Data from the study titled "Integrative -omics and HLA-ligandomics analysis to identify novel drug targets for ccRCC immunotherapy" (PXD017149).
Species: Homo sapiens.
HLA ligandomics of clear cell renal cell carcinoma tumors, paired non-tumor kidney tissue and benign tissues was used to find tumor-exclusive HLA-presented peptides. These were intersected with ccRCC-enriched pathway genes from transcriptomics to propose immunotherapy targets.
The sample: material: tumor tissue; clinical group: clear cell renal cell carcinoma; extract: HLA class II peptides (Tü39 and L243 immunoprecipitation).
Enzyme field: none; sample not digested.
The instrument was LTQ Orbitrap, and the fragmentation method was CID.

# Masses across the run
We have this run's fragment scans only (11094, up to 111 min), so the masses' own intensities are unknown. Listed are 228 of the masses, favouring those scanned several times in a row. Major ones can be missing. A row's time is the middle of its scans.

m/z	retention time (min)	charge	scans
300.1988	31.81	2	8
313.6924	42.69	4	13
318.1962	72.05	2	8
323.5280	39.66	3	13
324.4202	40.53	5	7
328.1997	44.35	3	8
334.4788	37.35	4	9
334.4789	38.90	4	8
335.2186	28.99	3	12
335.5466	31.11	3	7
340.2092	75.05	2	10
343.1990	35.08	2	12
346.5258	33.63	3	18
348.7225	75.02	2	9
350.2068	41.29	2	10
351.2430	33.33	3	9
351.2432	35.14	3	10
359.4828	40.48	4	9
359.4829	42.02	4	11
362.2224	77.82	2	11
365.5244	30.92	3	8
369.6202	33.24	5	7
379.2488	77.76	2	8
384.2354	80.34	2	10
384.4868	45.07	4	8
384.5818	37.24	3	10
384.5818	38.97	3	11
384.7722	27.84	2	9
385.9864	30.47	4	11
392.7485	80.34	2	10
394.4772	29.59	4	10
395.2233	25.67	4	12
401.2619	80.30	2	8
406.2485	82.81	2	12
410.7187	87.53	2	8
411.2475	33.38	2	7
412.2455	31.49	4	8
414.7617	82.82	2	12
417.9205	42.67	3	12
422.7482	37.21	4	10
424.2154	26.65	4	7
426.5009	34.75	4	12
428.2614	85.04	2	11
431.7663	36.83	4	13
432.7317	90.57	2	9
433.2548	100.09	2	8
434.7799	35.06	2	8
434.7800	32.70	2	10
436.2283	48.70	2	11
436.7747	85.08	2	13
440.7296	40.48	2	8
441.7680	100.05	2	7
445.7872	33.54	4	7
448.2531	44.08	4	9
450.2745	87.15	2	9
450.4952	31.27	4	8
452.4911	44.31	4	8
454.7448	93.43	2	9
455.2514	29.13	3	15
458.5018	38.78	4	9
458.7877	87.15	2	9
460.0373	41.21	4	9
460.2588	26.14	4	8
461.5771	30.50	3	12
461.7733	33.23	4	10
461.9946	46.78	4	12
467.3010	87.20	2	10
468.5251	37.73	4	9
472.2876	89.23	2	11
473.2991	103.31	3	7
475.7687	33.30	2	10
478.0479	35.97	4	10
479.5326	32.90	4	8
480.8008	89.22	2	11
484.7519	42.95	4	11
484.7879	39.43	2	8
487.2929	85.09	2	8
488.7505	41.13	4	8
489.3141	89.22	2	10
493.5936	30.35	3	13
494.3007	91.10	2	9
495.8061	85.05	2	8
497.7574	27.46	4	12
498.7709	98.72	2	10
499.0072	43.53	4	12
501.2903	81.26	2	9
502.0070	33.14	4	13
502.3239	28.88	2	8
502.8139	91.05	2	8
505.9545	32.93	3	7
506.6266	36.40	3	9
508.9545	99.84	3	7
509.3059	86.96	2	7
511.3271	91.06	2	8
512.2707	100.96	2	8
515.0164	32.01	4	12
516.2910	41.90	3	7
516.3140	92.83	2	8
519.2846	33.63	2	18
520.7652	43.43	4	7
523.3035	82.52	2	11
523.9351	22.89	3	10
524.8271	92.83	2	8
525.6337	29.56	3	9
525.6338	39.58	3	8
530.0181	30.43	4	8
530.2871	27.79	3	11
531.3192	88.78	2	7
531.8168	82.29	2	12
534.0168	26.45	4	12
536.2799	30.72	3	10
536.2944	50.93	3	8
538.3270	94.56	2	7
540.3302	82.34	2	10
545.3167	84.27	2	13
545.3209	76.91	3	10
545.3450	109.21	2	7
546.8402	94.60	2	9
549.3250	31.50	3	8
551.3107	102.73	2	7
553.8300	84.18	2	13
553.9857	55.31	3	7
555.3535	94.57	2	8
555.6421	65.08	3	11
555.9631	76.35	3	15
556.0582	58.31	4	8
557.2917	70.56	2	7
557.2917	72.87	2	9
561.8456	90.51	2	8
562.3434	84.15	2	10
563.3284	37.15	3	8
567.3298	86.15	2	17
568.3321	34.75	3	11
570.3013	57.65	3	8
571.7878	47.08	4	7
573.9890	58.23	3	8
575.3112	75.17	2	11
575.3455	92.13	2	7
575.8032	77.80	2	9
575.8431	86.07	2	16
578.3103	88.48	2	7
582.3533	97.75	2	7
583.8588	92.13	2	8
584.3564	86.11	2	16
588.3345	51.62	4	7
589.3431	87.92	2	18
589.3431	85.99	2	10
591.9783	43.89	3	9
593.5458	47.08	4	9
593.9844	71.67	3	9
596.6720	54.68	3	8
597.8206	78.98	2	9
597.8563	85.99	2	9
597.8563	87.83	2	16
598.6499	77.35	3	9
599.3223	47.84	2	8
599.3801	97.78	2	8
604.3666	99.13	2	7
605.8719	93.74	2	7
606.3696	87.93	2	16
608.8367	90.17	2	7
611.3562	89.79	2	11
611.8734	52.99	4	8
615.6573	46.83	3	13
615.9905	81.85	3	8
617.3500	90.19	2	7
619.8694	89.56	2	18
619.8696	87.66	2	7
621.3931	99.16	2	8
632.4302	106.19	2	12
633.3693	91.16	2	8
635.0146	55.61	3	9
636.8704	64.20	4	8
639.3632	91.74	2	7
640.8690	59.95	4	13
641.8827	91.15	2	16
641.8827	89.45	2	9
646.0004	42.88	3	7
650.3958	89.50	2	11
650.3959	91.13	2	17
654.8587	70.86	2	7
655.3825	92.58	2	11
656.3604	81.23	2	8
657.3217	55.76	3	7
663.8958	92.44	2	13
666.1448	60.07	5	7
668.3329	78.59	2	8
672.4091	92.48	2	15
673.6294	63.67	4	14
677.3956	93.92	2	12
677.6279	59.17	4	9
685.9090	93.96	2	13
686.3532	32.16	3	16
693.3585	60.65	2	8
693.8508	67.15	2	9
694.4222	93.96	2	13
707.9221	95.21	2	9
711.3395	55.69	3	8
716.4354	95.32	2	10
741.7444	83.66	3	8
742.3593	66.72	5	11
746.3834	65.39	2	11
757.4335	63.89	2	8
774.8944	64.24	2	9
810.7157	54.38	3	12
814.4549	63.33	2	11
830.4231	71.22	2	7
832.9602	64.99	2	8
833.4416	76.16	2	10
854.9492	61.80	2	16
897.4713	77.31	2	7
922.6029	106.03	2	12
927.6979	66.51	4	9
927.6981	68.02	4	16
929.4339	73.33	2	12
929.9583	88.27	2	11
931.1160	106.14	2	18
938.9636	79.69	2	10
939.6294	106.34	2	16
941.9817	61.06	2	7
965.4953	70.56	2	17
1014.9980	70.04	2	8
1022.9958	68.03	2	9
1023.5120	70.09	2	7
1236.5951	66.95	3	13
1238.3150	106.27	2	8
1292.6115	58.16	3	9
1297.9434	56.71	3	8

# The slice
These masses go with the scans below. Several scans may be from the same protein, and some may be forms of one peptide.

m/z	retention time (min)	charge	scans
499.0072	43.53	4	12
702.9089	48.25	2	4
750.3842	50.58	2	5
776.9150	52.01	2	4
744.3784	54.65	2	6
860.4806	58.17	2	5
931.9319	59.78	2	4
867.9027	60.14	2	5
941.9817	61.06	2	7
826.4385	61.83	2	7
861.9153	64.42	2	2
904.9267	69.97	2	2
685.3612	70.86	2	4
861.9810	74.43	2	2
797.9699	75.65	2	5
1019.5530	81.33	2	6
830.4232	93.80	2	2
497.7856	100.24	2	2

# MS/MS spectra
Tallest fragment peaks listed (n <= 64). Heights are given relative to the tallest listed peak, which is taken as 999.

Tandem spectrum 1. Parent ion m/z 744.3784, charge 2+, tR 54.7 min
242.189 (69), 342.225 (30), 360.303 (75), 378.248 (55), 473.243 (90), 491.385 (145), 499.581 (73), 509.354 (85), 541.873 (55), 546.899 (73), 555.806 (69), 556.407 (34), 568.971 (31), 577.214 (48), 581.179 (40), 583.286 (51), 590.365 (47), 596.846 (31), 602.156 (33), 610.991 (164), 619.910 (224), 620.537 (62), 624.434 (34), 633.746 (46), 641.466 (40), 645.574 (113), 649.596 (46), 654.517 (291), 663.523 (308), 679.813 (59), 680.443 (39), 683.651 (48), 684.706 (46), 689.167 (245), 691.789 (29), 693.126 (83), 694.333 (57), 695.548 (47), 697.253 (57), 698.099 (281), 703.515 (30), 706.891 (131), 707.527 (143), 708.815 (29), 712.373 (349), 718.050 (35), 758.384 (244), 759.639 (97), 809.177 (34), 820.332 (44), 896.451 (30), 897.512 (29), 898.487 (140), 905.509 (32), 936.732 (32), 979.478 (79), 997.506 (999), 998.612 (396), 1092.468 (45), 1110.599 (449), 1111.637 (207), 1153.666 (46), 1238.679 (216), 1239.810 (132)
Candidates, best first:
* TSGVHTFPAVLQSSG - 80%
* something else - 20%
Assigned peaks:
242.189 69 unassigned
342.225 30 unassigned
360.303 75 unassigned
378.248 55 unassigned
473.243 90 y5-H2O
491.385 145 unassigned
499.581 73 unassigned
509.354 85 unassigned
541.873 55 unassigned
546.899 73 unassigned
555.806 69 b11²⁺
556.407 34 unassigned
568.971 31 unassigned
577.214 48 unassigned
581.179 40 unassigned
583.286 51 b6
590.365 47 unassigned
596.846 31 unassigned
602.156 33 unassigned
610.991 164 unassigned
619.910 224 unassigned
620.537 62 unassigned
624.434 34 unassigned
633.746 46 unassigned
641.466 40 unassigned
645.574 113 unassigned
649.596 46 unassigned
654.517 291 unassigned
663.523 308 unassigned
679.813 59 unassigned
680.443 39 unassigned
683.651 48 unassigned
684.706 46 unassigned
689.167 245 unassigned
691.789 29 unassigned
693.126 83 unassigned
694.333 57 unassigned
695.548 47 unassigned
697.253 57 unassigned
698.099 281 unassigned
703.515 30 unassigned
706.891 131 unassigned
707.527 143 unassigned
708.815 29 unassigned
712.373 349 unassigned
718.050 35 unassigned
758.384 244 y8
759.639 97 unassigned
809.177 34 unassigned
820.332 44 unassigned
896.451 30 unassigned
897.512 29 unassigned
898.487 140 unassigned
905.509 32 unassigned
936.732 32 unassigned
979.478 79 b10-H2O
997.506 999 b10
998.612 396 unassigned
1092.468 45 unassigned
1110.599 449 b11
1111.637 207 unassigned
1153.666 46 unassigned
1238.679 216 b12
1239.810 132 unassigned

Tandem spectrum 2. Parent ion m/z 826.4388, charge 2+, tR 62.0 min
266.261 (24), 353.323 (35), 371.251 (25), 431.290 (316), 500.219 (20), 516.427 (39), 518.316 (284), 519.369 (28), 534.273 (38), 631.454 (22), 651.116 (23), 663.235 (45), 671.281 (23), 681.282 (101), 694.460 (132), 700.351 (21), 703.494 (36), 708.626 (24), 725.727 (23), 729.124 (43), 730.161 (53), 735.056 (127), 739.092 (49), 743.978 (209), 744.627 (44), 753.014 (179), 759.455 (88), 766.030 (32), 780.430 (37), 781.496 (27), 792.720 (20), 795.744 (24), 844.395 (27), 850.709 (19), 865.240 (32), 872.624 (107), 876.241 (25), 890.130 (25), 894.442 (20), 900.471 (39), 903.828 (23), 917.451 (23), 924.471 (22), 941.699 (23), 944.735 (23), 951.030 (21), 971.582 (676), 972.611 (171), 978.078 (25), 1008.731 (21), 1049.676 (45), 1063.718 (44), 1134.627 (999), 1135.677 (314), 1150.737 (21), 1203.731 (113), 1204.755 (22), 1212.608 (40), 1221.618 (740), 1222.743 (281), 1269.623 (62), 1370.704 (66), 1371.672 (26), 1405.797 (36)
Candidates, best first:
* APITGYRIVYSPSVE - 99%
Assigned peaks:
266.261 24 unassigned
353.323 35 unassigned
371.251 25 unassigned
431.290 316 unassigned
500.219 20 y5-H2O
516.427 39 unassigned
518.316 284 unassigned
519.369 28 unassigned
534.273 38 unassigned
631.454 22 unassigned
651.116 23 unassigned
663.235 45 unassigned
671.281 23 unassigned
681.282 101 unassigned
694.460 132 unassigned
700.351 21 unassigned
703.494 36 unassigned
708.626 24 unassigned
725.727 23 unassigned
729.124 43 unassigned
730.161 53 unassigned
735.056 127 unassigned
739.092 49 unassigned
743.978 209 unassigned
744.627 44 unassigned
753.014 179 unassigned
759.455 88 unassigned
766.030 32 unassigned
780.430 37 unassigned
781.496 27 unassigned
792.720 20 unassigned
795.744 24 unassigned
844.395 27 unassigned
850.709 19 unassigned
865.240 32 unassigned
872.624 107 unassigned
876.241 25 unassigned
890.130 25 unassigned
894.442 20 unassigned
900.471 39 unassigned
903.828 23 unassigned
917.451 23 unassigned
924.471 22 unassigned
941.699 23 unassigned
944.735 23 unassigned
951.030 21 unassigned
971.582 676 b9
972.611 171 unassigned
978.078 25 unassigned
1008.731 21 unassigned
1049.676 45 unassigned
1063.718 44 unassigned
1134.627 999 b10
1135.677 314 unassigned
1150.737 21 unassigned
1203.731 113 unassigned
1204.755 22 unassigned
1212.608 40 y10
1221.618 740 b11
1222.743 281 unassigned
1269.623 62 y11
1370.704 66 y12
1371.672 26 unassigned
1405.797 36 b13

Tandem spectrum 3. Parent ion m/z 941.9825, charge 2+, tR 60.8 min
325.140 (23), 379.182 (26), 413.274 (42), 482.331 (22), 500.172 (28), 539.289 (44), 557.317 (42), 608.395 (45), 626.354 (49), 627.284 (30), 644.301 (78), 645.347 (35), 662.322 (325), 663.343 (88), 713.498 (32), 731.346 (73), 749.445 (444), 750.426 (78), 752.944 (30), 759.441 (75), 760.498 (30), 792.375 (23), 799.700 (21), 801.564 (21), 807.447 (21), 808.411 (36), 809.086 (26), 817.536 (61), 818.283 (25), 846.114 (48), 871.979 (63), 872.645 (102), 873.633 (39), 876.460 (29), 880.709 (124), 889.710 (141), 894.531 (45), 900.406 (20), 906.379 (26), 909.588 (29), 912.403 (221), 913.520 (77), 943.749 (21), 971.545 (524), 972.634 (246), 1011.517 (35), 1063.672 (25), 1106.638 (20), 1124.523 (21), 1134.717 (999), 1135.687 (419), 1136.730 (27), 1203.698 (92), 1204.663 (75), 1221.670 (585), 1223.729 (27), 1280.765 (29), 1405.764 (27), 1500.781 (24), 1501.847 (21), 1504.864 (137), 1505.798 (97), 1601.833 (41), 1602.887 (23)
Candidates, best first:
* APITGYRIVYSPSVEGSS - 90%
Assigned peaks:
325.140 23 unassigned
379.182 26 unassigned
413.274 42 unassigned
482.331 22 unassigned
500.172 28 unassigned
539.289 44 unassigned
557.317 42 unassigned
608.395 45 unassigned
626.354 49 unassigned
627.284 30 unassigned
644.301 78 y7-H2O
645.347 35 unassigned
662.322 325 y7
663.343 88 unassigned
713.498 32 unassigned
731.346 73 y8-H2O
749.445 444 unassigned
750.426 78 unassigned
752.944 30 b14²⁺
759.441 75 b7
760.498 30 unassigned
792.375 23 y15-H2O²⁺
799.700 21 unassigned
801.564 21 unassigned
807.447 21 unassigned
808.411 36 b15-H2O²⁺
809.086 26 unassigned
817.536 61 unassigned
818.283 25 unassigned
846.114 48 unassigned
871.979 63 unassigned
872.645 102 unassigned
873.633 39 unassigned
876.460 29 unassigned
880.709 124 unassigned
889.710 141 unassigned
894.531 45 unassigned
900.406 20 unassigned
906.379 26 unassigned
909.588 29 unassigned
912.403 221 y9
913.520 77 unassigned
943.749 21 unassigned
971.545 524 b9
972.634 246 unassigned
1011.517 35 y10
1063.672 25 unassigned
1106.638 20 unassigned
1124.523 21 y11
1134.717 999 unassigned
1135.687 419 unassigned
1136.730 27 unassigned
1203.698 92 b11-H2O
1204.663 75 b11-NH3
1221.670 585 b11
1223.729 27 unassigned
1280.765 29 unassigned
1405.764 27 b13
1500.781 24 y14
1501.847 21 unassigned
1504.864 137 b14
1505.798 97 unassigned
1601.833 41 y15
1602.887 23 unassigned

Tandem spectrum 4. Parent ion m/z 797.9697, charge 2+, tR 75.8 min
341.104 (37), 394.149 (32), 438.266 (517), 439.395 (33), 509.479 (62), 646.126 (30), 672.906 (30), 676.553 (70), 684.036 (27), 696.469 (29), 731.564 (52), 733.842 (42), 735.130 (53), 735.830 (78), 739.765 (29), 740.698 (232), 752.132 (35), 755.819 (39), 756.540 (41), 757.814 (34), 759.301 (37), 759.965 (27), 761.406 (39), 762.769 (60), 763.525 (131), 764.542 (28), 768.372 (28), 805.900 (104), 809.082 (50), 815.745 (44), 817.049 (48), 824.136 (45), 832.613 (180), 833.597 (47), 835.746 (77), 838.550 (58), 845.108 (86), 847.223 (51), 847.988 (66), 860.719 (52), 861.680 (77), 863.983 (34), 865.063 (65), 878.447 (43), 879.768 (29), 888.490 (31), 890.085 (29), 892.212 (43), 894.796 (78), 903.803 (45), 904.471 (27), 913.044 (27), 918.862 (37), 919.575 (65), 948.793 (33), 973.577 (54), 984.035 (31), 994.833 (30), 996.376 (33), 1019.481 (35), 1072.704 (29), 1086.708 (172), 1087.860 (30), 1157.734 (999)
Candidates, best first:
* GIIHALASPLLAPPQP - 30%
* something else - 70%
Assigned peaks:
341.104 37 unassigned
394.149 32 unassigned
438.266 517 unassigned
439.395 33 unassigned
509.479 62 unassigned
646.126 30 unassigned
672.906 30 unassigned
676.553 70 unassigned
684.036 27 unassigned
696.469 29 unassigned
731.564 52 unassigned
733.842 42 unassigned
735.130 53 unassigned
735.830 78 unassigned
739.765 29 unassigned
740.698 232 unassigned
752.132 35 unassigned
755.819 39 unassigned
756.540 41 unassigned
757.814 34 unassigned
759.301 37 unassigned
759.965 27 unassigned
761.406 39 unassigned
762.769 60 unassigned
763.525 131 unassigned
764.542 28 unassigned
768.372 28 unassigned
805.900 104 unassigned
809.082 50 unassigned
815.745 44 unassigned
817.049 48 unassigned
824.136 45 unassigned
832.613 180 unassigned
833.597 47 unassigned
835.746 77 unassigned
838.550 58 unassigned
845.108 86 unassigned
847.223 51 unassigned
847.988 66 unassigned
860.719 52 unassigned
861.680 77 unassigned
863.983 34 unassigned
865.063 65 unassigned
878.447 43 unassigned
879.768 29 unassigned
888.490 31 unassigned
890.085 29 unassigned
892.212 43 unassigned
894.796 78 unassigned
903.803 45 unassigned
904.471 27 unassigned
913.044 27 unassigned
918.862 37 unassigned
919.575 65 unassigned
948.793 33 unassigned
973.577 54 b10
984.035 31 unassigned
994.833 30 unassigned
996.376 33 unassigned
1019.481 35 unassigned
1072.704 29 unassigned
1086.708 172 b11
1087.860 30 unassigned
1157.734 999 b12

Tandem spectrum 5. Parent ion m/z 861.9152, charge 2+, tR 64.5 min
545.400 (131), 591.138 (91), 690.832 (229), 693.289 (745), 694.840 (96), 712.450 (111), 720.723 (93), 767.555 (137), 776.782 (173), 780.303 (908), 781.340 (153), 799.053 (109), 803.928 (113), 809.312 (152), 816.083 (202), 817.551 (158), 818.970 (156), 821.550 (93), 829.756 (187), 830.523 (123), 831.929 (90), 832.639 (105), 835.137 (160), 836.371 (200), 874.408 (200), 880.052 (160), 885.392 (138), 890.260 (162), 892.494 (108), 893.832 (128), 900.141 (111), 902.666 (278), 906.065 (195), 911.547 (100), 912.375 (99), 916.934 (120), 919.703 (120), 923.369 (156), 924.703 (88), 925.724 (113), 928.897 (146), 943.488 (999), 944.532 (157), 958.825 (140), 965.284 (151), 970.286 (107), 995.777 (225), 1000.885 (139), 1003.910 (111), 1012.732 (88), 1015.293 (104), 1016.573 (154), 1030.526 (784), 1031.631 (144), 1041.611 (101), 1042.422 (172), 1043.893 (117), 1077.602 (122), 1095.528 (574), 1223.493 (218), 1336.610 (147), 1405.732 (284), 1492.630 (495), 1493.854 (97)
Candidates, best first:
* TSVVIKWESPYDSPD - 40%
* something else - 60%
Assigned peaks:
545.400 131 unassigned
591.138 91 unassigned
690.832 229 unassigned
693.289 745 y6
694.840 96 b12-NH3²⁺
712.450 111 unassigned
720.723 93 unassigned
767.555 137 unassigned
776.782 173 unassigned
780.303 908 y7
781.340 153 unassigned
799.053 109 unassigned
803.928 113 unassigned
809.312 152 unassigned
816.083 202 unassigned
817.551 158 unassigned
818.970 156 unassigned
821.550 93 unassigned
829.756 187 unassigned
830.523 123 unassigned
831.929 90 unassigned
832.639 105 unassigned
835.137 160 unassigned
836.371 200 unassigned
874.408 200 unassigned
880.052 160 unassigned
885.392 138 unassigned
890.260 162 unassigned
892.494 108 unassigned
893.832 128 unassigned
900.141 111 unassigned
902.666 278 unassigned
906.065 195 unassigned
911.547 100 unassigned
912.375 99 unassigned
916.934 120 unassigned
919.703 120 unassigned
923.369 156 unassigned
924.703 88 unassigned
925.724 113 unassigned
928.897 146 unassigned
943.488 999 b8
944.532 157 unassigned
958.825 140 unassigned
965.284 151 unassigned
970.286 107 unassigned
995.777 225 unassigned
1000.885 139 unassigned
1003.910 111 unassigned
1012.732 88 unassigned
1015.293 104 unassigned
1016.573 154 unassigned
1030.526 784 b9
1031.631 144 unassigned
1041.611 101 unassigned
1042.422 172 unassigned
1043.893 117 unassigned
1077.602 122 unassigned
1095.528 574 unassigned
1223.493 218 y10
1336.610 147 y11
1405.732 284 b12
1492.630 495 unassigned
1493.854 97 unassigned

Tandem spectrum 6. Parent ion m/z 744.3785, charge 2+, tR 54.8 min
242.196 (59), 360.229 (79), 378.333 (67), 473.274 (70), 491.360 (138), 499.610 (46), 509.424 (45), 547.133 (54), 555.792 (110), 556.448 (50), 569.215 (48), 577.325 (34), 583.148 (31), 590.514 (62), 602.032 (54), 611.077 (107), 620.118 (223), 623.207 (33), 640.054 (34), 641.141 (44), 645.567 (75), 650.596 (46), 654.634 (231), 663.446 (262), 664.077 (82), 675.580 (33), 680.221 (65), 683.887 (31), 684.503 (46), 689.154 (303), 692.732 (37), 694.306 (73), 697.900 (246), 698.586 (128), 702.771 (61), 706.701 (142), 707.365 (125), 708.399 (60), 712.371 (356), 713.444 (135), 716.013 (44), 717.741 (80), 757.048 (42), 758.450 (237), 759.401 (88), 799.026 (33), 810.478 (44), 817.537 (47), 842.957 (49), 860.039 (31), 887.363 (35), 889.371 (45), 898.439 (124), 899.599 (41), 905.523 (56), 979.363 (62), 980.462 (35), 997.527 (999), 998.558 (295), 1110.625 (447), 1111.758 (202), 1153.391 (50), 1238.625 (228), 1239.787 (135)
Candidates, best first: unknown

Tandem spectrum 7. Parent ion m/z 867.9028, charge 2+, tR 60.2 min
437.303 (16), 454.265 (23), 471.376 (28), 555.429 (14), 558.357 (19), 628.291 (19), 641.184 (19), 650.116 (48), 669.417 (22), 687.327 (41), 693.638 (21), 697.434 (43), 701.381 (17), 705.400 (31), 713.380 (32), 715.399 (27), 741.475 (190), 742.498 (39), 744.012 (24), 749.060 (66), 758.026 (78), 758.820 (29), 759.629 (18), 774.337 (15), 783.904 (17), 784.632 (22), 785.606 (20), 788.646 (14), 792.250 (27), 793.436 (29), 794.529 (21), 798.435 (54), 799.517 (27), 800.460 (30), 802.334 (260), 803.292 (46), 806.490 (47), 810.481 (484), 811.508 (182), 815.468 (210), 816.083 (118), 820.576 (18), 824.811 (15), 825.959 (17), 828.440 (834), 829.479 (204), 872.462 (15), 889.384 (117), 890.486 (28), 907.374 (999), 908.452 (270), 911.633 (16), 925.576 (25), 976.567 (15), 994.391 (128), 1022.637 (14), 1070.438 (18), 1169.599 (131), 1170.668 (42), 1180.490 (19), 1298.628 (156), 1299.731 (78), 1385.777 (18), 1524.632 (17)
Candidates, best first:
* LPSRTWSPPFESEDS - 99%
Assigned peaks:
437.303 16 unassigned
454.265 23 b4
471.376 28 unassigned
555.429 14 unassigned
558.357 19 unassigned
628.291 19 unassigned
641.184 19 unassigned
650.116 48 unassigned
669.417 22 unassigned
687.327 41 unassigned
693.638 21 unassigned
697.434 43 unassigned
701.381 17 unassigned
705.400 31 unassigned
713.380 32 unassigned
715.399 27 unassigned
741.475 190 unassigned
742.498 39 unassigned
744.012 24 unassigned
749.060 66 unassigned
758.026 78 unassigned
758.820 29 unassigned
759.629 18 unassigned
774.337 15 unassigned
783.904 17 unassigned
784.632 22 unassigned
785.606 20 unassigned
788.646 14 unassigned
792.250 27 unassigned
793.436 29 unassigned
794.529 21 unassigned
798.435 54 unassigned
799.517 27 unassigned
800.460 30 unassigned
802.334 260 y14-H2O²⁺
803.292 46 unassigned
806.490 47 unassigned
810.481 484 unassigned
811.508 182 unassigned
815.468 210 unassigned
816.083 118 unassigned
820.576 18 unassigned
824.811 15 unassigned
825.959 17 unassigned
828.440 834 b7
829.479 204 unassigned
872.462 15 unassigned
889.384 117 y8-H2O
890.486 28 unassigned
907.374 999 y8
908.452 270 b8-NH3
911.633 16 unassigned
925.576 25 unassigned
976.567 15 unassigned
994.391 128 y9
1022.637 14 unassigned
1070.438 18 unassigned
1169.599 131 b10
1170.668 42 unassigned
1180.490 19 y10
1298.628 156 b11
1299.731 78 unassigned
1385.777 18 unassigned
1524.632 17 y13

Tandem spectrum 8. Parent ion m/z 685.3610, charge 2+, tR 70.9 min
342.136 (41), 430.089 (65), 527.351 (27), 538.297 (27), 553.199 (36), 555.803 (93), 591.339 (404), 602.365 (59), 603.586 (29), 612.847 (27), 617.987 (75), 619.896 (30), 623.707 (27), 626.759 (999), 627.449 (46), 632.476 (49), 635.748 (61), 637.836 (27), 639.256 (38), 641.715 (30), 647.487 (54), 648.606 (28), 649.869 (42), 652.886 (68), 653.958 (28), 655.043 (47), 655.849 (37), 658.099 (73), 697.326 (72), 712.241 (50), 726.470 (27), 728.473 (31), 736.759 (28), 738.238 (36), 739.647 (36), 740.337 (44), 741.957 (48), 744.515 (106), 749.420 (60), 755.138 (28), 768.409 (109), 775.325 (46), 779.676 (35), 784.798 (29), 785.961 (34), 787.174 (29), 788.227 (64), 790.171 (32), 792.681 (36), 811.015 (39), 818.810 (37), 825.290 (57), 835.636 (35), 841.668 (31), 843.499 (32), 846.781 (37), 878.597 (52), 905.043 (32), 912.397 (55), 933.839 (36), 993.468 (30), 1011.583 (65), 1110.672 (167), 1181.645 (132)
Candidates, best first:
* NPPSMVAAGSVVAAV - 90%
Assigned peaks:
342.136 41 unassigned
430.089 65 unassigned
527.351 27 unassigned
538.297 27 unassigned
553.199 36 unassigned
555.803 93 unassigned
591.339 404 unassigned
602.365 59 y7
603.586 29 unassigned
612.847 27 unassigned
617.987 75 unassigned
619.896 30 unassigned
623.707 27 unassigned
626.759 999 unassigned
627.449 46 unassigned
632.476 49 unassigned
635.748 61 unassigned
637.836 27 unassigned
639.256 38 unassigned
641.715 30 unassigned
647.487 54 unassigned
648.606 28 unassigned
649.869 42 unassigned
652.886 68 unassigned
653.958 28 unassigned
655.043 47 unassigned
655.849 37 unassigned
658.099 73 unassigned
697.326 72 b7
712.241 50 unassigned
726.470 27 unassigned
728.473 31 unassigned
736.759 28 unassigned
738.238 36 unassigned
739.647 36 unassigned
740.337 44 unassigned
741.957 48 unassigned
744.515 106 unassigned
749.420 60 unassigned
755.138 28 unassigned
768.409 109 unassigned
775.325 46 unassigned
779.676 35 unassigned
784.798 29 unassigned
785.961 34 unassigned
787.174 29 unassigned
788.227 64 unassigned
790.171 32 unassigned
792.681 36 unassigned
811.015 39 unassigned
818.810 37 unassigned
825.290 57 unassigned
835.636 35 unassigned
841.668 31 unassigned
843.499 32 y10
846.781 37 unassigned
878.597 52 unassigned
905.043 32 unassigned
912.397 55 b10
933.839 36 unassigned
993.468 30 b11-H2O
1011.583 65 unassigned
1110.672 167 unassigned
1181.645 132 b13

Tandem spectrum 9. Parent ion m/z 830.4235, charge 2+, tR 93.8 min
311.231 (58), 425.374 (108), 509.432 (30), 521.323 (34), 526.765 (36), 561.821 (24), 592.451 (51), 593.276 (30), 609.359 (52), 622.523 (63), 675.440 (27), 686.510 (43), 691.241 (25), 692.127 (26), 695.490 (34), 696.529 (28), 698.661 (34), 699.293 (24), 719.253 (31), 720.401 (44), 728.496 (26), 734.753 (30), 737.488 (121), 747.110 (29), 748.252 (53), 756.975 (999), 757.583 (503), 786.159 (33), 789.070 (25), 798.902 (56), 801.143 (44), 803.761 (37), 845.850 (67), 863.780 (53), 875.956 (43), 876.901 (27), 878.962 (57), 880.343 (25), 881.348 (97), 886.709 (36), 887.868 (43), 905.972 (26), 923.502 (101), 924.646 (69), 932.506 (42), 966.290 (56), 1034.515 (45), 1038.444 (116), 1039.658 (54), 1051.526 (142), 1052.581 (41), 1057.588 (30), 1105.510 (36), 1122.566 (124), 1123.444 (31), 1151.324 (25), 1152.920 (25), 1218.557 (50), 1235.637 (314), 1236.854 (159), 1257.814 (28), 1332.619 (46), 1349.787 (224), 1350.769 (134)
Candidates, best first:
* LPANILDWQALNYE - 80%
* something else - 20%
Assigned peaks:
311.231 58 unassigned
425.374 108 unassigned
509.432 30 unassigned
521.323 34 unassigned
526.765 36 unassigned
561.821 24 unassigned
592.451 51 unassigned
593.276 30 unassigned
609.359 52 unassigned
622.523 63 unassigned
675.440 27 unassigned
686.510 43 unassigned
691.241 25 unassigned
692.127 26 unassigned
695.490 34 unassigned
696.529 28 unassigned
698.661 34 unassigned
699.293 24 unassigned
719.253 31 unassigned
720.401 44 b7-NH3
728.496 26 unassigned
734.753 30 unassigned
737.488 121 unassigned
747.110 29 unassigned
748.252 53 unassigned
756.975 999 unassigned
757.583 503 unassigned
786.159 33 unassigned
789.070 25 unassigned
798.902 56 unassigned
801.143 44 unassigned
803.761 37 unassigned
845.850 67 unassigned
863.780 53 unassigned
875.956 43 unassigned
876.901 27 unassigned
878.962 57 unassigned
880.343 25 unassigned
881.348 97 unassigned
886.709 36 unassigned
887.868 43 unassigned
905.972 26 unassigned
923.502 101 b8
924.646 69 unassigned
932.506 42 unassigned
966.290 56 unassigned
1034.515 45 b9-NH3
1038.444 116 y8
1039.658 54 unassigned
1051.526 142 b9
1052.581 41 unassigned
1057.588 30 unassigned
1105.510 36 b10-NH3
1122.566 124 b10
1123.444 31 unassigned
1151.324 25 unassigned
1152.920 25 unassigned
1218.557 50 unassigned
1235.637 314 b11
1236.854 159 unassigned
1257.814 28 unassigned
1332.619 46 b12-NH3
1349.787 224 unassigned
1350.769 134 unassigned

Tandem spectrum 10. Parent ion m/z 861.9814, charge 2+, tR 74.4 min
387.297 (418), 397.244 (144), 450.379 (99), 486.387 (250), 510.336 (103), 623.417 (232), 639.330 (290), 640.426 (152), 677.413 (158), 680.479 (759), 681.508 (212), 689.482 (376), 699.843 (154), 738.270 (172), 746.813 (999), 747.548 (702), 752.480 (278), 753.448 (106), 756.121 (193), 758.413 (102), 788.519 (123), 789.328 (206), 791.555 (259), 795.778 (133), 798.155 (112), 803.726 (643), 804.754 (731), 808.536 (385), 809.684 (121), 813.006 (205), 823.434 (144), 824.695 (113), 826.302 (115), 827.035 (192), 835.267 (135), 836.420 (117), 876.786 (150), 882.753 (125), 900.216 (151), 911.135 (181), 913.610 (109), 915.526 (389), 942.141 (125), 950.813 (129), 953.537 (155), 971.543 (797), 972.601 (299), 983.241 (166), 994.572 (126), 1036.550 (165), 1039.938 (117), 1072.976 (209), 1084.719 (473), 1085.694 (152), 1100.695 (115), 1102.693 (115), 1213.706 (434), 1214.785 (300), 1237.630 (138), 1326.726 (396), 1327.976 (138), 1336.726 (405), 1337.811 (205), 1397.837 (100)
Candidates, best first:
* DPLALELYQGHVRLV - 80%
* something else - 20%
Assigned peaks:
387.297 418 unassigned
397.244 144 unassigned
450.379 99 unassigned
486.387 250 unassigned
510.336 103 unassigned
623.417 232 y5
639.330 290 b6
640.426 152 unassigned
677.413 158 unassigned
680.479 759 unassigned
681.508 212 unassigned
689.482 376 unassigned
699.843 154 unassigned
738.270 172 unassigned
746.813 999 unassigned
747.548 702 unassigned
752.480 278 unassigned
753.448 106 unassigned
756.121 193 unassigned
758.413 102 unassigned
788.519 123 unassigned
789.328 206 unassigned
791.555 259 unassigned
795.778 133 unassigned
798.155 112 unassigned
803.726 643 unassigned
804.754 731 unassigned
808.536 385 unassigned
809.684 121 unassigned
813.006 205 unassigned
823.434 144 unassigned
824.695 113 unassigned
826.302 115 unassigned
827.035 192 unassigned
835.267 135 unassigned
836.420 117 unassigned
876.786 150 unassigned
882.753 125 unassigned
900.216 151 unassigned
911.135 181 unassigned
913.610 109 unassigned
915.526 389 b8
942.141 125 unassigned
950.813 129 unassigned
953.537 155 unassigned
971.543 797 y8
972.601 299 unassigned
983.241 166 unassigned
994.572 126 unassigned
1036.550 165 unassigned
1039.938 117 unassigned
1072.976 209 unassigned
1084.719 473 unassigned
1085.694 152 unassigned
1100.695 115 unassigned
1102.693 115 unassigned
1213.706 434 y10
1214.785 300 unassigned
1237.630 138 b11
1326.726 396 y11
1327.976 138 unassigned
1336.726 405 b12
1337.811 205 unassigned
1397.837 100 y12

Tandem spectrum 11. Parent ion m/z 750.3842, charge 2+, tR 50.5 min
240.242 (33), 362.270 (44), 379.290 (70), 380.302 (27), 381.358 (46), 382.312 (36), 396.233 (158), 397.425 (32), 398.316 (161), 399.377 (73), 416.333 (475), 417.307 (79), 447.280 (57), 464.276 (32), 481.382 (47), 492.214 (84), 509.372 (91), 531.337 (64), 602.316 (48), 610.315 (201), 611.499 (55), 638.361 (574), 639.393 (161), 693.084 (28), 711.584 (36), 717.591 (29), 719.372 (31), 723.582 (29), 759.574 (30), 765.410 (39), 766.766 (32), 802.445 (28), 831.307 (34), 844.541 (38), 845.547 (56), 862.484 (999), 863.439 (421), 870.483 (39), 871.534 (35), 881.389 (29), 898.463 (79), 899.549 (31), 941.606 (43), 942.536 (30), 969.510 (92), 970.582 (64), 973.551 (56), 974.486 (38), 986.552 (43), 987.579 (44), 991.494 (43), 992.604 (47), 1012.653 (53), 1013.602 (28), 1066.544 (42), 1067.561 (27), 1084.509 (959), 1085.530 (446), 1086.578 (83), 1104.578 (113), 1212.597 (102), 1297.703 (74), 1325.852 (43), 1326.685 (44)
Candidates, best first:
* [Gln->pyro-Glu]-QQRLEPYADQLR - 95%
Assigned peaks:
240.242 33 unassigned
362.270 44 unassigned
379.290 70 unassigned
380.302 27 unassigned
381.358 46 unassigned
382.312 36 unassigned
396.233 158 unassigned
397.425 32 unassigned
398.316 161 unassigned
399.377 73 unassigned
416.333 475 unassigned
417.307 79 unassigned
447.280 57 unassigned
464.276 32 unassigned
481.382 47 unassigned
492.214 84 unassigned
509.372 91 unassigned
531.337 64 unassigned
602.316 48 y5
610.315 201 unassigned
611.499 55 unassigned
638.361 574 b5
639.393 161 unassigned
693.084 28 unassigned
711.584 36 unassigned
717.591 29 unassigned
719.372 31 unassigned
723.582 29 unassigned
759.574 30 unassigned
765.410 39 y6
766.766 32 unassigned
802.445 28 unassigned
831.307 34 unassigned
844.541 38 unassigned
845.547 56 unassigned
862.484 999 y7
863.439 421 unassigned
870.483 39 unassigned
871.534 35 unassigned
881.389 29 b7-NH3
898.463 79 b7
899.549 31 unassigned
941.606 43 unassigned
942.536 30 unassigned
969.510 92 b8
970.582 64 unassigned
973.551 56 unassigned
974.486 38 y8-NH3
986.552 43 unassigned
987.579 44 unassigned
991.494 43 y8
992.604 47 unassigned
1012.653 53 unassigned
1013.602 28 unassigned
1066.544 42 b9-H2O
1067.561 27 b9-H2O isotope
1084.509 959 b9
1085.530 446 b9 isotope
1086.578 83 y9-H2O
1104.578 113 y9
1212.597 102 b10
1297.703 74 unassigned
1325.852 43 unassigned
1326.685 44 unassigned

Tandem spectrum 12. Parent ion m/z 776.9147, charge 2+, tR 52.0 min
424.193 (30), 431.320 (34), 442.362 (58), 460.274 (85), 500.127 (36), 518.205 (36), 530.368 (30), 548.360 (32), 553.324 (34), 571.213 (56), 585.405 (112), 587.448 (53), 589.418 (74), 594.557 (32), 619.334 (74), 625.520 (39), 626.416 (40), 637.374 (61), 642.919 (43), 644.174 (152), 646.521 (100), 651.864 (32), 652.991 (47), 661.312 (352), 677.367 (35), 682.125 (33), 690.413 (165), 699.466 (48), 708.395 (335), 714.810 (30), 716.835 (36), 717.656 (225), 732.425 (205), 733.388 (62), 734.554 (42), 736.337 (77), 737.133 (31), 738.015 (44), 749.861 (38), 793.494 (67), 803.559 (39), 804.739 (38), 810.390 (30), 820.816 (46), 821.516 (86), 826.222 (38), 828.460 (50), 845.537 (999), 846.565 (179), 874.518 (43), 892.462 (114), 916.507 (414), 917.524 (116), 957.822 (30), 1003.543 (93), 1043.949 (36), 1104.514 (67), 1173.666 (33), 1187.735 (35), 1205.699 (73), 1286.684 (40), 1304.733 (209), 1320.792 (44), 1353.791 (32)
Candidates, best first:
* AQGKYIAIASTTVET - 80%
* something else - 20%
Assigned peaks:
424.193 30 unassigned
431.320 34 unassigned
442.362 58 unassigned
460.274 85 unassigned
500.127 36 unassigned
518.205 36 unassigned
530.368 30 unassigned
548.360 32 unassigned
553.324 34 unassigned
571.213 56 unassigned
585.405 112 unassigned
587.448 53 unassigned
589.418 74 unassigned
594.557 32 unassigned
619.334 74 unassigned
625.520 39 unassigned
626.416 40 unassigned
637.374 61 unassigned
642.919 43 unassigned
644.174 152 unassigned
646.521 100 unassigned
651.864 32 unassigned
652.991 47 unassigned
661.312 352 unassigned
677.367 35 y13²⁺
682.125 33 unassigned
690.413 165 unassigned
699.466 48 unassigned
708.395 335 b14-H2O²⁺
714.810 30 unassigned
716.835 36 unassigned
717.656 225 unassigned
732.425 205 b7
733.388 62 unassigned
734.554 42 unassigned
736.337 77 unassigned
737.133 31 unassigned
738.015 44 unassigned
749.861 38 unassigned
793.494 67 unassigned
803.559 39 unassigned
804.739 38 unassigned
810.390 30 unassigned
820.816 46 unassigned
821.516 86 unassigned
826.222 38 unassigned
828.460 50 b8-NH3
845.537 999 unassigned
846.565 179 unassigned
874.518 43 unassigned
892.462 114 y9
916.507 414 b9
917.524 116 b9 isotope
957.822 30 unassigned
1003.543 93 b10
1043.949 36 unassigned
1104.514 67 unassigned
1173.666 33 unassigned
1187.735 35 unassigned
1205.699 73 b12
1286.684 40 b13-H2O
1304.733 209 b13
1320.792 44 unassigned
1353.791 32 unassigned

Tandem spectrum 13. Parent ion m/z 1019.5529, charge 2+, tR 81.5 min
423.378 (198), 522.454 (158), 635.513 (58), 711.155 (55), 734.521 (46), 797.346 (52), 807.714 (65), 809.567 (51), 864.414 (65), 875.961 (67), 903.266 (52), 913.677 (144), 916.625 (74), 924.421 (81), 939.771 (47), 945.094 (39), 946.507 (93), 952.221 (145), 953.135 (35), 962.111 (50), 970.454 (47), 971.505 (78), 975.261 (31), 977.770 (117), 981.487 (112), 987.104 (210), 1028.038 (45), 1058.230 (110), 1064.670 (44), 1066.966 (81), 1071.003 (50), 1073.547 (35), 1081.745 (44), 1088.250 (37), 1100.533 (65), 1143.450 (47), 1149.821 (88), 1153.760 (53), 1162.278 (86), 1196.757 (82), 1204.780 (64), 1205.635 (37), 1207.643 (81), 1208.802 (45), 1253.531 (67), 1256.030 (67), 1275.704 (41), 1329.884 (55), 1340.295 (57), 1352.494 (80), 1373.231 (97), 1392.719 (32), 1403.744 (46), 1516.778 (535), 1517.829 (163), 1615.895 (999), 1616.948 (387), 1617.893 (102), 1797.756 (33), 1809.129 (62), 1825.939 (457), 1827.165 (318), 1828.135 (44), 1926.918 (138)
Candidates, best first: no confident match

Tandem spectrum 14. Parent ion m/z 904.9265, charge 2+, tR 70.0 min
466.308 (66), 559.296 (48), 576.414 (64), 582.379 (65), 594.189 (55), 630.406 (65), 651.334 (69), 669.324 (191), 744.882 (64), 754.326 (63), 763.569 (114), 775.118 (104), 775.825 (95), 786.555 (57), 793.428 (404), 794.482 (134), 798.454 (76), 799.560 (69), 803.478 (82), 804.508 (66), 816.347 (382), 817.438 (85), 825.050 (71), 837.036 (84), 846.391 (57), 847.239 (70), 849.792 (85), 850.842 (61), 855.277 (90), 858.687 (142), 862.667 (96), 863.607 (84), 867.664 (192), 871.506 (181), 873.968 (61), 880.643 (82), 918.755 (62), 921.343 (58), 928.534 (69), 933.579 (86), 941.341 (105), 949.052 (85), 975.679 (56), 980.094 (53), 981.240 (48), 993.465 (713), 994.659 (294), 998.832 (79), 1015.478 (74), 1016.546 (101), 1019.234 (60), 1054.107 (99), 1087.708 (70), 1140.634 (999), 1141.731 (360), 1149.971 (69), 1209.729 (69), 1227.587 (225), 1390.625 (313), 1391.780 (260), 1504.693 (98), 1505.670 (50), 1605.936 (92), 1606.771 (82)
Candidates, best first:
* SDLSRAYSLFSYNTQG - 90%
Assigned peaks:
466.308 66 unassigned
559.296 48 unassigned
576.414 64 unassigned
582.379 65 unassigned
594.189 55 unassigned
630.406 65 unassigned
651.334 69 unassigned
669.324 191 unassigned
744.882 64 unassigned
754.326 63 unassigned
763.569 114 unassigned
775.118 104 unassigned
775.825 95 unassigned
786.555 57 unassigned
793.428 404 unassigned
794.482 134 unassigned
798.454 76 unassigned
799.560 69 unassigned
803.478 82 unassigned
804.508 66 unassigned
816.347 382 y7
817.438 85 unassigned
825.050 71 unassigned
837.036 84 unassigned
846.391 57 unassigned
847.239 70 unassigned
849.792 85 unassigned
850.842 61 unassigned
855.277 90 unassigned
858.687 142 unassigned
862.667 96 unassigned
863.607 84 unassigned
867.664 192 unassigned
871.506 181 unassigned
873.968 61 unassigned
880.643 82 unassigned
918.755 62 unassigned
921.343 58 unassigned
928.534 69 unassigned
933.579 86 unassigned
941.341 105 unassigned
949.052 85 unassigned
975.679 56 unassigned
980.094 53 unassigned
981.240 48 unassigned
993.465 713 unassigned
994.659 294 unassigned
998.832 79 unassigned
1015.478 74 unassigned
1016.546 101 unassigned
1019.234 60 unassigned
1054.107 99 unassigned
1087.708 70 unassigned
1140.634 999 unassigned
1141.731 360 unassigned
1149.971 69 unassigned
1209.729 69 unassigned
1227.587 225 b11
1390.625 313 b12
1391.780 260 unassigned
1504.693 98 b13
1505.670 50 unassigned
1605.936 92 unassigned
1606.771 82 y14

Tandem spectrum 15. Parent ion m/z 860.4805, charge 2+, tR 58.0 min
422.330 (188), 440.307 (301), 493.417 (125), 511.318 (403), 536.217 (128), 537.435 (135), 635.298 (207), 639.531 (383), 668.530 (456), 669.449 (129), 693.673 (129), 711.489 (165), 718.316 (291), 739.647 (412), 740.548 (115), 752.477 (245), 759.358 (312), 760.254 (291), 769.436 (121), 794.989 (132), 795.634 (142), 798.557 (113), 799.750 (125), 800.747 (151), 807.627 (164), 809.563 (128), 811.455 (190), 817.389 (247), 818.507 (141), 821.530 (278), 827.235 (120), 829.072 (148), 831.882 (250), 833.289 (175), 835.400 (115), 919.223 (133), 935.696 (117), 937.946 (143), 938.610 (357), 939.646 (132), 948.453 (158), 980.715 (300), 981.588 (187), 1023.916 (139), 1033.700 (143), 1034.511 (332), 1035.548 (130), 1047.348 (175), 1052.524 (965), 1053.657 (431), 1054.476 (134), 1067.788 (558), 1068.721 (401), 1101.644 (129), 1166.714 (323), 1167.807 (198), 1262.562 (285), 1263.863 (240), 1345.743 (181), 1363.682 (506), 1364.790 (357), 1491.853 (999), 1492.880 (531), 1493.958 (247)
Candidates, best first:
* SDTSYVSLKAPLTKPL - 90%
Assigned peaks:
422.330 188 unassigned
440.307 301 unassigned
493.417 125 unassigned
511.318 403 unassigned
536.217 128 b5-H2O
537.435 135 unassigned
635.298 207 unassigned
639.531 383 unassigned
668.530 456 unassigned
669.449 129 unassigned
693.673 129 unassigned
711.489 165 unassigned
718.316 291 unassigned
739.647 412 unassigned
740.548 115 unassigned
752.477 245 unassigned
759.358 312 unassigned
760.254 291 unassigned
769.436 121 unassigned
794.989 132 unassigned
795.634 142 unassigned
798.557 113 unassigned
799.750 125 unassigned
800.747 151 unassigned
807.627 164 unassigned
809.563 128 unassigned
811.455 190 unassigned
817.389 247 unassigned
818.507 141 unassigned
821.530 278 unassigned
827.235 120 unassigned
829.072 148 unassigned
831.882 250 unassigned
833.289 175 unassigned
835.400 115 b8-H2O
919.223 133 unassigned
935.696 117 unassigned
937.946 143 unassigned
938.610 357 unassigned
939.646 132 unassigned
948.453 158 unassigned
980.715 300 unassigned
981.588 187 unassigned
1023.916 139 unassigned
1033.700 143 unassigned
1034.511 332 b10-H2O
1035.548 130 unassigned
1047.348 175 unassigned
1052.524 965 b10
1053.657 431 unassigned
1054.476 134 unassigned
1067.788 558 unassigned
1068.721 401 unassigned
1101.644 129 unassigned
1166.714 323 y11
1167.807 198 unassigned
1262.562 285 unassigned
1263.863 240 unassigned
1345.743 181 b13-H2O
1363.682 506 b13
1364.790 357 unassigned
1491.853 999 b14
1492.880 531 b14 isotope
1493.958 247 unassigned

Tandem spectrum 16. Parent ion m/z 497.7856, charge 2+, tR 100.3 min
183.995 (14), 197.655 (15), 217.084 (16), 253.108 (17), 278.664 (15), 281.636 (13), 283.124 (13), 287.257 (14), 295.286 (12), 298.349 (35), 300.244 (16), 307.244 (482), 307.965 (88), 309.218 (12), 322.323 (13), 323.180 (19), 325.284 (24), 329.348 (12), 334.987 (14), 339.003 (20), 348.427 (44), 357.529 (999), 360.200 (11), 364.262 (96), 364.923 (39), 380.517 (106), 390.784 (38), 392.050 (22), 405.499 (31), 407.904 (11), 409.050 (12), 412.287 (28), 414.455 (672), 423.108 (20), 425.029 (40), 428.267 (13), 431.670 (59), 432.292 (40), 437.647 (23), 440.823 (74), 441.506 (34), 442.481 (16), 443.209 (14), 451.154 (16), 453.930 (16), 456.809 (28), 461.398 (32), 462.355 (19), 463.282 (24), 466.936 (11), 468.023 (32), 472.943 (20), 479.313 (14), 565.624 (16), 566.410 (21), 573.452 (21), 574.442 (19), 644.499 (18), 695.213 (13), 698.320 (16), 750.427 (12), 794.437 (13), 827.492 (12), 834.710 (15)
Candidates, best first: unknown

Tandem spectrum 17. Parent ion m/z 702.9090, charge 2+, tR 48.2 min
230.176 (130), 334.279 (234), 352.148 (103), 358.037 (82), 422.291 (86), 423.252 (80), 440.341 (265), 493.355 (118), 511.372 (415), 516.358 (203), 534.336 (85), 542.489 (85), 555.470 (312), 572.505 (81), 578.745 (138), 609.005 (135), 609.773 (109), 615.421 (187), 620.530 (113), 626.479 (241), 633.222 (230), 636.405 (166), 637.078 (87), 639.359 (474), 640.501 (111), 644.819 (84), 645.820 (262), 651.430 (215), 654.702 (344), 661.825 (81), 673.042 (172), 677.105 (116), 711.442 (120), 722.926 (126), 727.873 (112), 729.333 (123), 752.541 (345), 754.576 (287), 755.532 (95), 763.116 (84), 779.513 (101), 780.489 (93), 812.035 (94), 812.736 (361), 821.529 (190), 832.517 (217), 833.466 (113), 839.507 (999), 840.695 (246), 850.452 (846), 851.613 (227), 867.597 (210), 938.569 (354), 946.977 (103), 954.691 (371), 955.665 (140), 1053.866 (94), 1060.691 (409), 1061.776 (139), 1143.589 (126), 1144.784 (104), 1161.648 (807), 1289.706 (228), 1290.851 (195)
Candidates, best first:
* TSYVSLKAPLTKP - 50%
* something else - 50%
Assigned peaks:
230.176 130 unassigned
334.279 234 unassigned
352.148 103 b3
358.037 82 unassigned
422.291 86 unassigned
423.252 80 unassigned
440.341 265 unassigned
493.355 118 unassigned
511.372 415 unassigned
516.358 203 unassigned
534.336 85 unassigned
542.489 85 unassigned
555.470 312 unassigned
572.505 81 unassigned
578.745 138 unassigned
609.005 135 unassigned
609.773 109 unassigned
615.421 187 unassigned
620.530 113 unassigned
626.479 241 unassigned
633.222 230 unassigned
636.405 166 unassigned
637.078 87 unassigned
639.359 474 unassigned
640.501 111 unassigned
644.819 84 unassigned
645.820 262 unassigned
651.430 215 unassigned
654.702 344 unassigned
661.825 81 unassigned
673.042 172 unassigned
677.105 116 unassigned
711.442 120 unassigned
722.926 126 unassigned
727.873 112 unassigned
729.333 123 unassigned
752.541 345 unassigned
754.576 287 unassigned
755.532 95 unassigned
763.116 84 unassigned
779.513 101 unassigned
780.489 93 unassigned
812.035 94 unassigned
812.736 361 unassigned
821.529 190 unassigned
832.517 217 unassigned
833.466 113 b8-NH3
839.507 999 unassigned
840.695 246 unassigned
850.452 846 b8
851.613 227 unassigned
867.597 210 y8
938.569 354 unassigned
946.977 103 unassigned
954.691 371 unassigned
955.665 140 unassigned
1053.866 94 unassigned
1060.691 409 unassigned
1061.776 139 unassigned
1143.589 126 b11-H2O
1144.784 104 unassigned
1161.648 807 b11
1289.706 228 b12
1290.851 195 unassigned

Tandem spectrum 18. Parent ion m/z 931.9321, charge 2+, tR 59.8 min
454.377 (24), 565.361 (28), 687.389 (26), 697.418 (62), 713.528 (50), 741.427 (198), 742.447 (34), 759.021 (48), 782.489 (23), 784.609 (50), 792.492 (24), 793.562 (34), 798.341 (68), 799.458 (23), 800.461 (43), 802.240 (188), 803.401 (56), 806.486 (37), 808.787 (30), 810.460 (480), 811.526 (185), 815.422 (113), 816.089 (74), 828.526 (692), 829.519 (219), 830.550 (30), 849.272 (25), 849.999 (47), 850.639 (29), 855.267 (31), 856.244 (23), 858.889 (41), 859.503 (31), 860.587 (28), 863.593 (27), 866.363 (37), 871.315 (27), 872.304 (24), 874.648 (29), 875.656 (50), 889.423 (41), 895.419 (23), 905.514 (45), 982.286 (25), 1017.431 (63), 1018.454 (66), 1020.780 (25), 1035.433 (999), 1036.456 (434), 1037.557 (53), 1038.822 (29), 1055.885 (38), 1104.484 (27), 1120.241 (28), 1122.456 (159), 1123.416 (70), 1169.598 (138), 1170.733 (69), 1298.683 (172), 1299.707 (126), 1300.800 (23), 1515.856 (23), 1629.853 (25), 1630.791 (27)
Relative to scan 7, the neutral mass is about 128.06 Da heavier. The peaks in common include that scan's b10. Shifted by that mass: scan 7's y8 to 1035.433 (y9 here), y9 to 1122.456 (y10 here).
Candidates, best first:
* LPSRTWSPPFESEDSQ - 80%
* something else - 20%
Assigned peaks:
454.377 24 unassigned
565.361 28 unassigned
687.389 26 unassigned
697.418 62 unassigned
713.528 50 unassigned
741.427 198 b6
742.447 34 unassigned
759.021 48 unassigned
782.489 23 unassigned
784.609 50 unassigned
792.492 24 unassigned
793.562 34 unassigned
798.341 68 unassigned
799.458 23 unassigned
800.461 43 unassigned
802.240 188 unassigned
803.401 56 unassigned
806.486 37 unassigned
808.787 30 unassigned
810.460 480 unassigned
811.526 185 unassigned
815.422 113 unassigned
816.089 74 unassigned
828.526 692 unassigned
829.519 219 unassigned
830.550 30 unassigned
849.272 25 unassigned
849.999 47 unassigned
850.639 29 unassigned
855.267 31 unassigned
856.244 23 unassigned
858.889 41 b15²⁺
859.503 31 unassigned
860.587 28 unassigned
863.593 27 unassigned
866.363 37 y15-H2O²⁺
871.315 27 unassigned
872.304 24 unassigned
874.648 29 unassigned
875.656 50 unassigned
889.423 41 unassigned
895.419 23 unassigned
905.514 45 unassigned
982.286 25 unassigned
1017.431 63 y9-H2O
1018.454 66 unassigned
1020.780 25 unassigned
1035.433 999 y9
1036.456 434 unassigned
1037.557 53 unassigned
1038.822 29 unassigned
1055.885 38 unassigned
1104.484 27 y10-H2O
1120.241 28 unassigned
1122.456 159 y10
1123.416 70 unassigned
1169.598 138 b10
1170.733 69 unassigned
1298.683 172 b11
1299.707 126 b11 isotope
1300.800 23 unassigned
1515.856 23 unassigned
1629.853 25 unassigned
1630.791 27 unassigned

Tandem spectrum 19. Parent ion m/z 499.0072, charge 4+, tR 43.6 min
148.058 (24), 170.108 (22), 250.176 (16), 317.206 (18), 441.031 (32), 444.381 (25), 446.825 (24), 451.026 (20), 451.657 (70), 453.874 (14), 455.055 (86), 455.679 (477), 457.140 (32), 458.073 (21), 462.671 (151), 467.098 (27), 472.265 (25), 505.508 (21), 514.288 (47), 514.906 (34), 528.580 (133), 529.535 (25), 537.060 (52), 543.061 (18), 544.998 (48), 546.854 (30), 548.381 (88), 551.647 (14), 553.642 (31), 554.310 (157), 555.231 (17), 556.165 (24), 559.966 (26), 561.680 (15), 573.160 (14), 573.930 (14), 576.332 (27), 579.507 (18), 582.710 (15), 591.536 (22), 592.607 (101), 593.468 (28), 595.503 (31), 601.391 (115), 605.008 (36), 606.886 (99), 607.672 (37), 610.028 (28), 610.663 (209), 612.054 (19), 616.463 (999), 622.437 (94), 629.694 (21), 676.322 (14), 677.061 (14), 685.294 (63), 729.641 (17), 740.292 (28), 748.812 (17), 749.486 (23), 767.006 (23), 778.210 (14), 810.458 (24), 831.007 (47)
Candidates, best first: not identified

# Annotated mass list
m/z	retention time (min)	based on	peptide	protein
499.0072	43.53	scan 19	unknown	-
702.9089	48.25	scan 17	TSYVSLKAPLTKP (uncertain)	CRP, if the peptide is right
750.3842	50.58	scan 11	[Gln->pyro-Glu]-QQRLEPYADQLR	APOA4
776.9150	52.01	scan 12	AQGKYIAIASTTVET (uncertain)	GDI1, if the peptide is right
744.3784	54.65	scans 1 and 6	TSGVHTFPAVLQSSG (uncertain)	Immunoglobulin gamma-1 heavy chain (P0DOX5) (or a close relative), if the peptide is right
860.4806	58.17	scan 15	SDTSYVSLKAPLTKPL	CRP
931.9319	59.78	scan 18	LPSRTWSPPFESEDSQ (uncertain)	INSR, if the peptide is right
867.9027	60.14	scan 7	LPSRTWSPPFESEDS	INSR
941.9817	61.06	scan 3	APITGYRIVYSPSVEGSS	FN1
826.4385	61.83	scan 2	APITGYRIVYSPSVE	FN1
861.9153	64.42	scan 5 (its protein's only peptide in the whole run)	TSVVIKWESPYDSPD (only a guess)	SORL1, if the peptide is right (rests on one peptide)
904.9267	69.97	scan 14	SDLSRAYSLFSYNTQG	APCS
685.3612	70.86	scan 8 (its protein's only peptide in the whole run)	NPPSMVAAGSVVAAV	CCND1 (rests on one peptide)
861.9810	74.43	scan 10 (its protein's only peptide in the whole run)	DPLALELYQGHVRLV (uncertain)	SLIT3, if the peptide is right (rests on one peptide)
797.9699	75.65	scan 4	GIIHALASPLLAPPQP (only a guess)	STAB1, if the peptide is right
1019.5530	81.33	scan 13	unknown	-
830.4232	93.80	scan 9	LPANILDWQALNYE (uncertain)	APCS, if the peptide is right
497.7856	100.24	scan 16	unknown	-

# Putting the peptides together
- Scans 2 and 3: 2 peptides of Fibronectin (FN1, P02751). These scans cover residues 836-853 of its 2477 residues.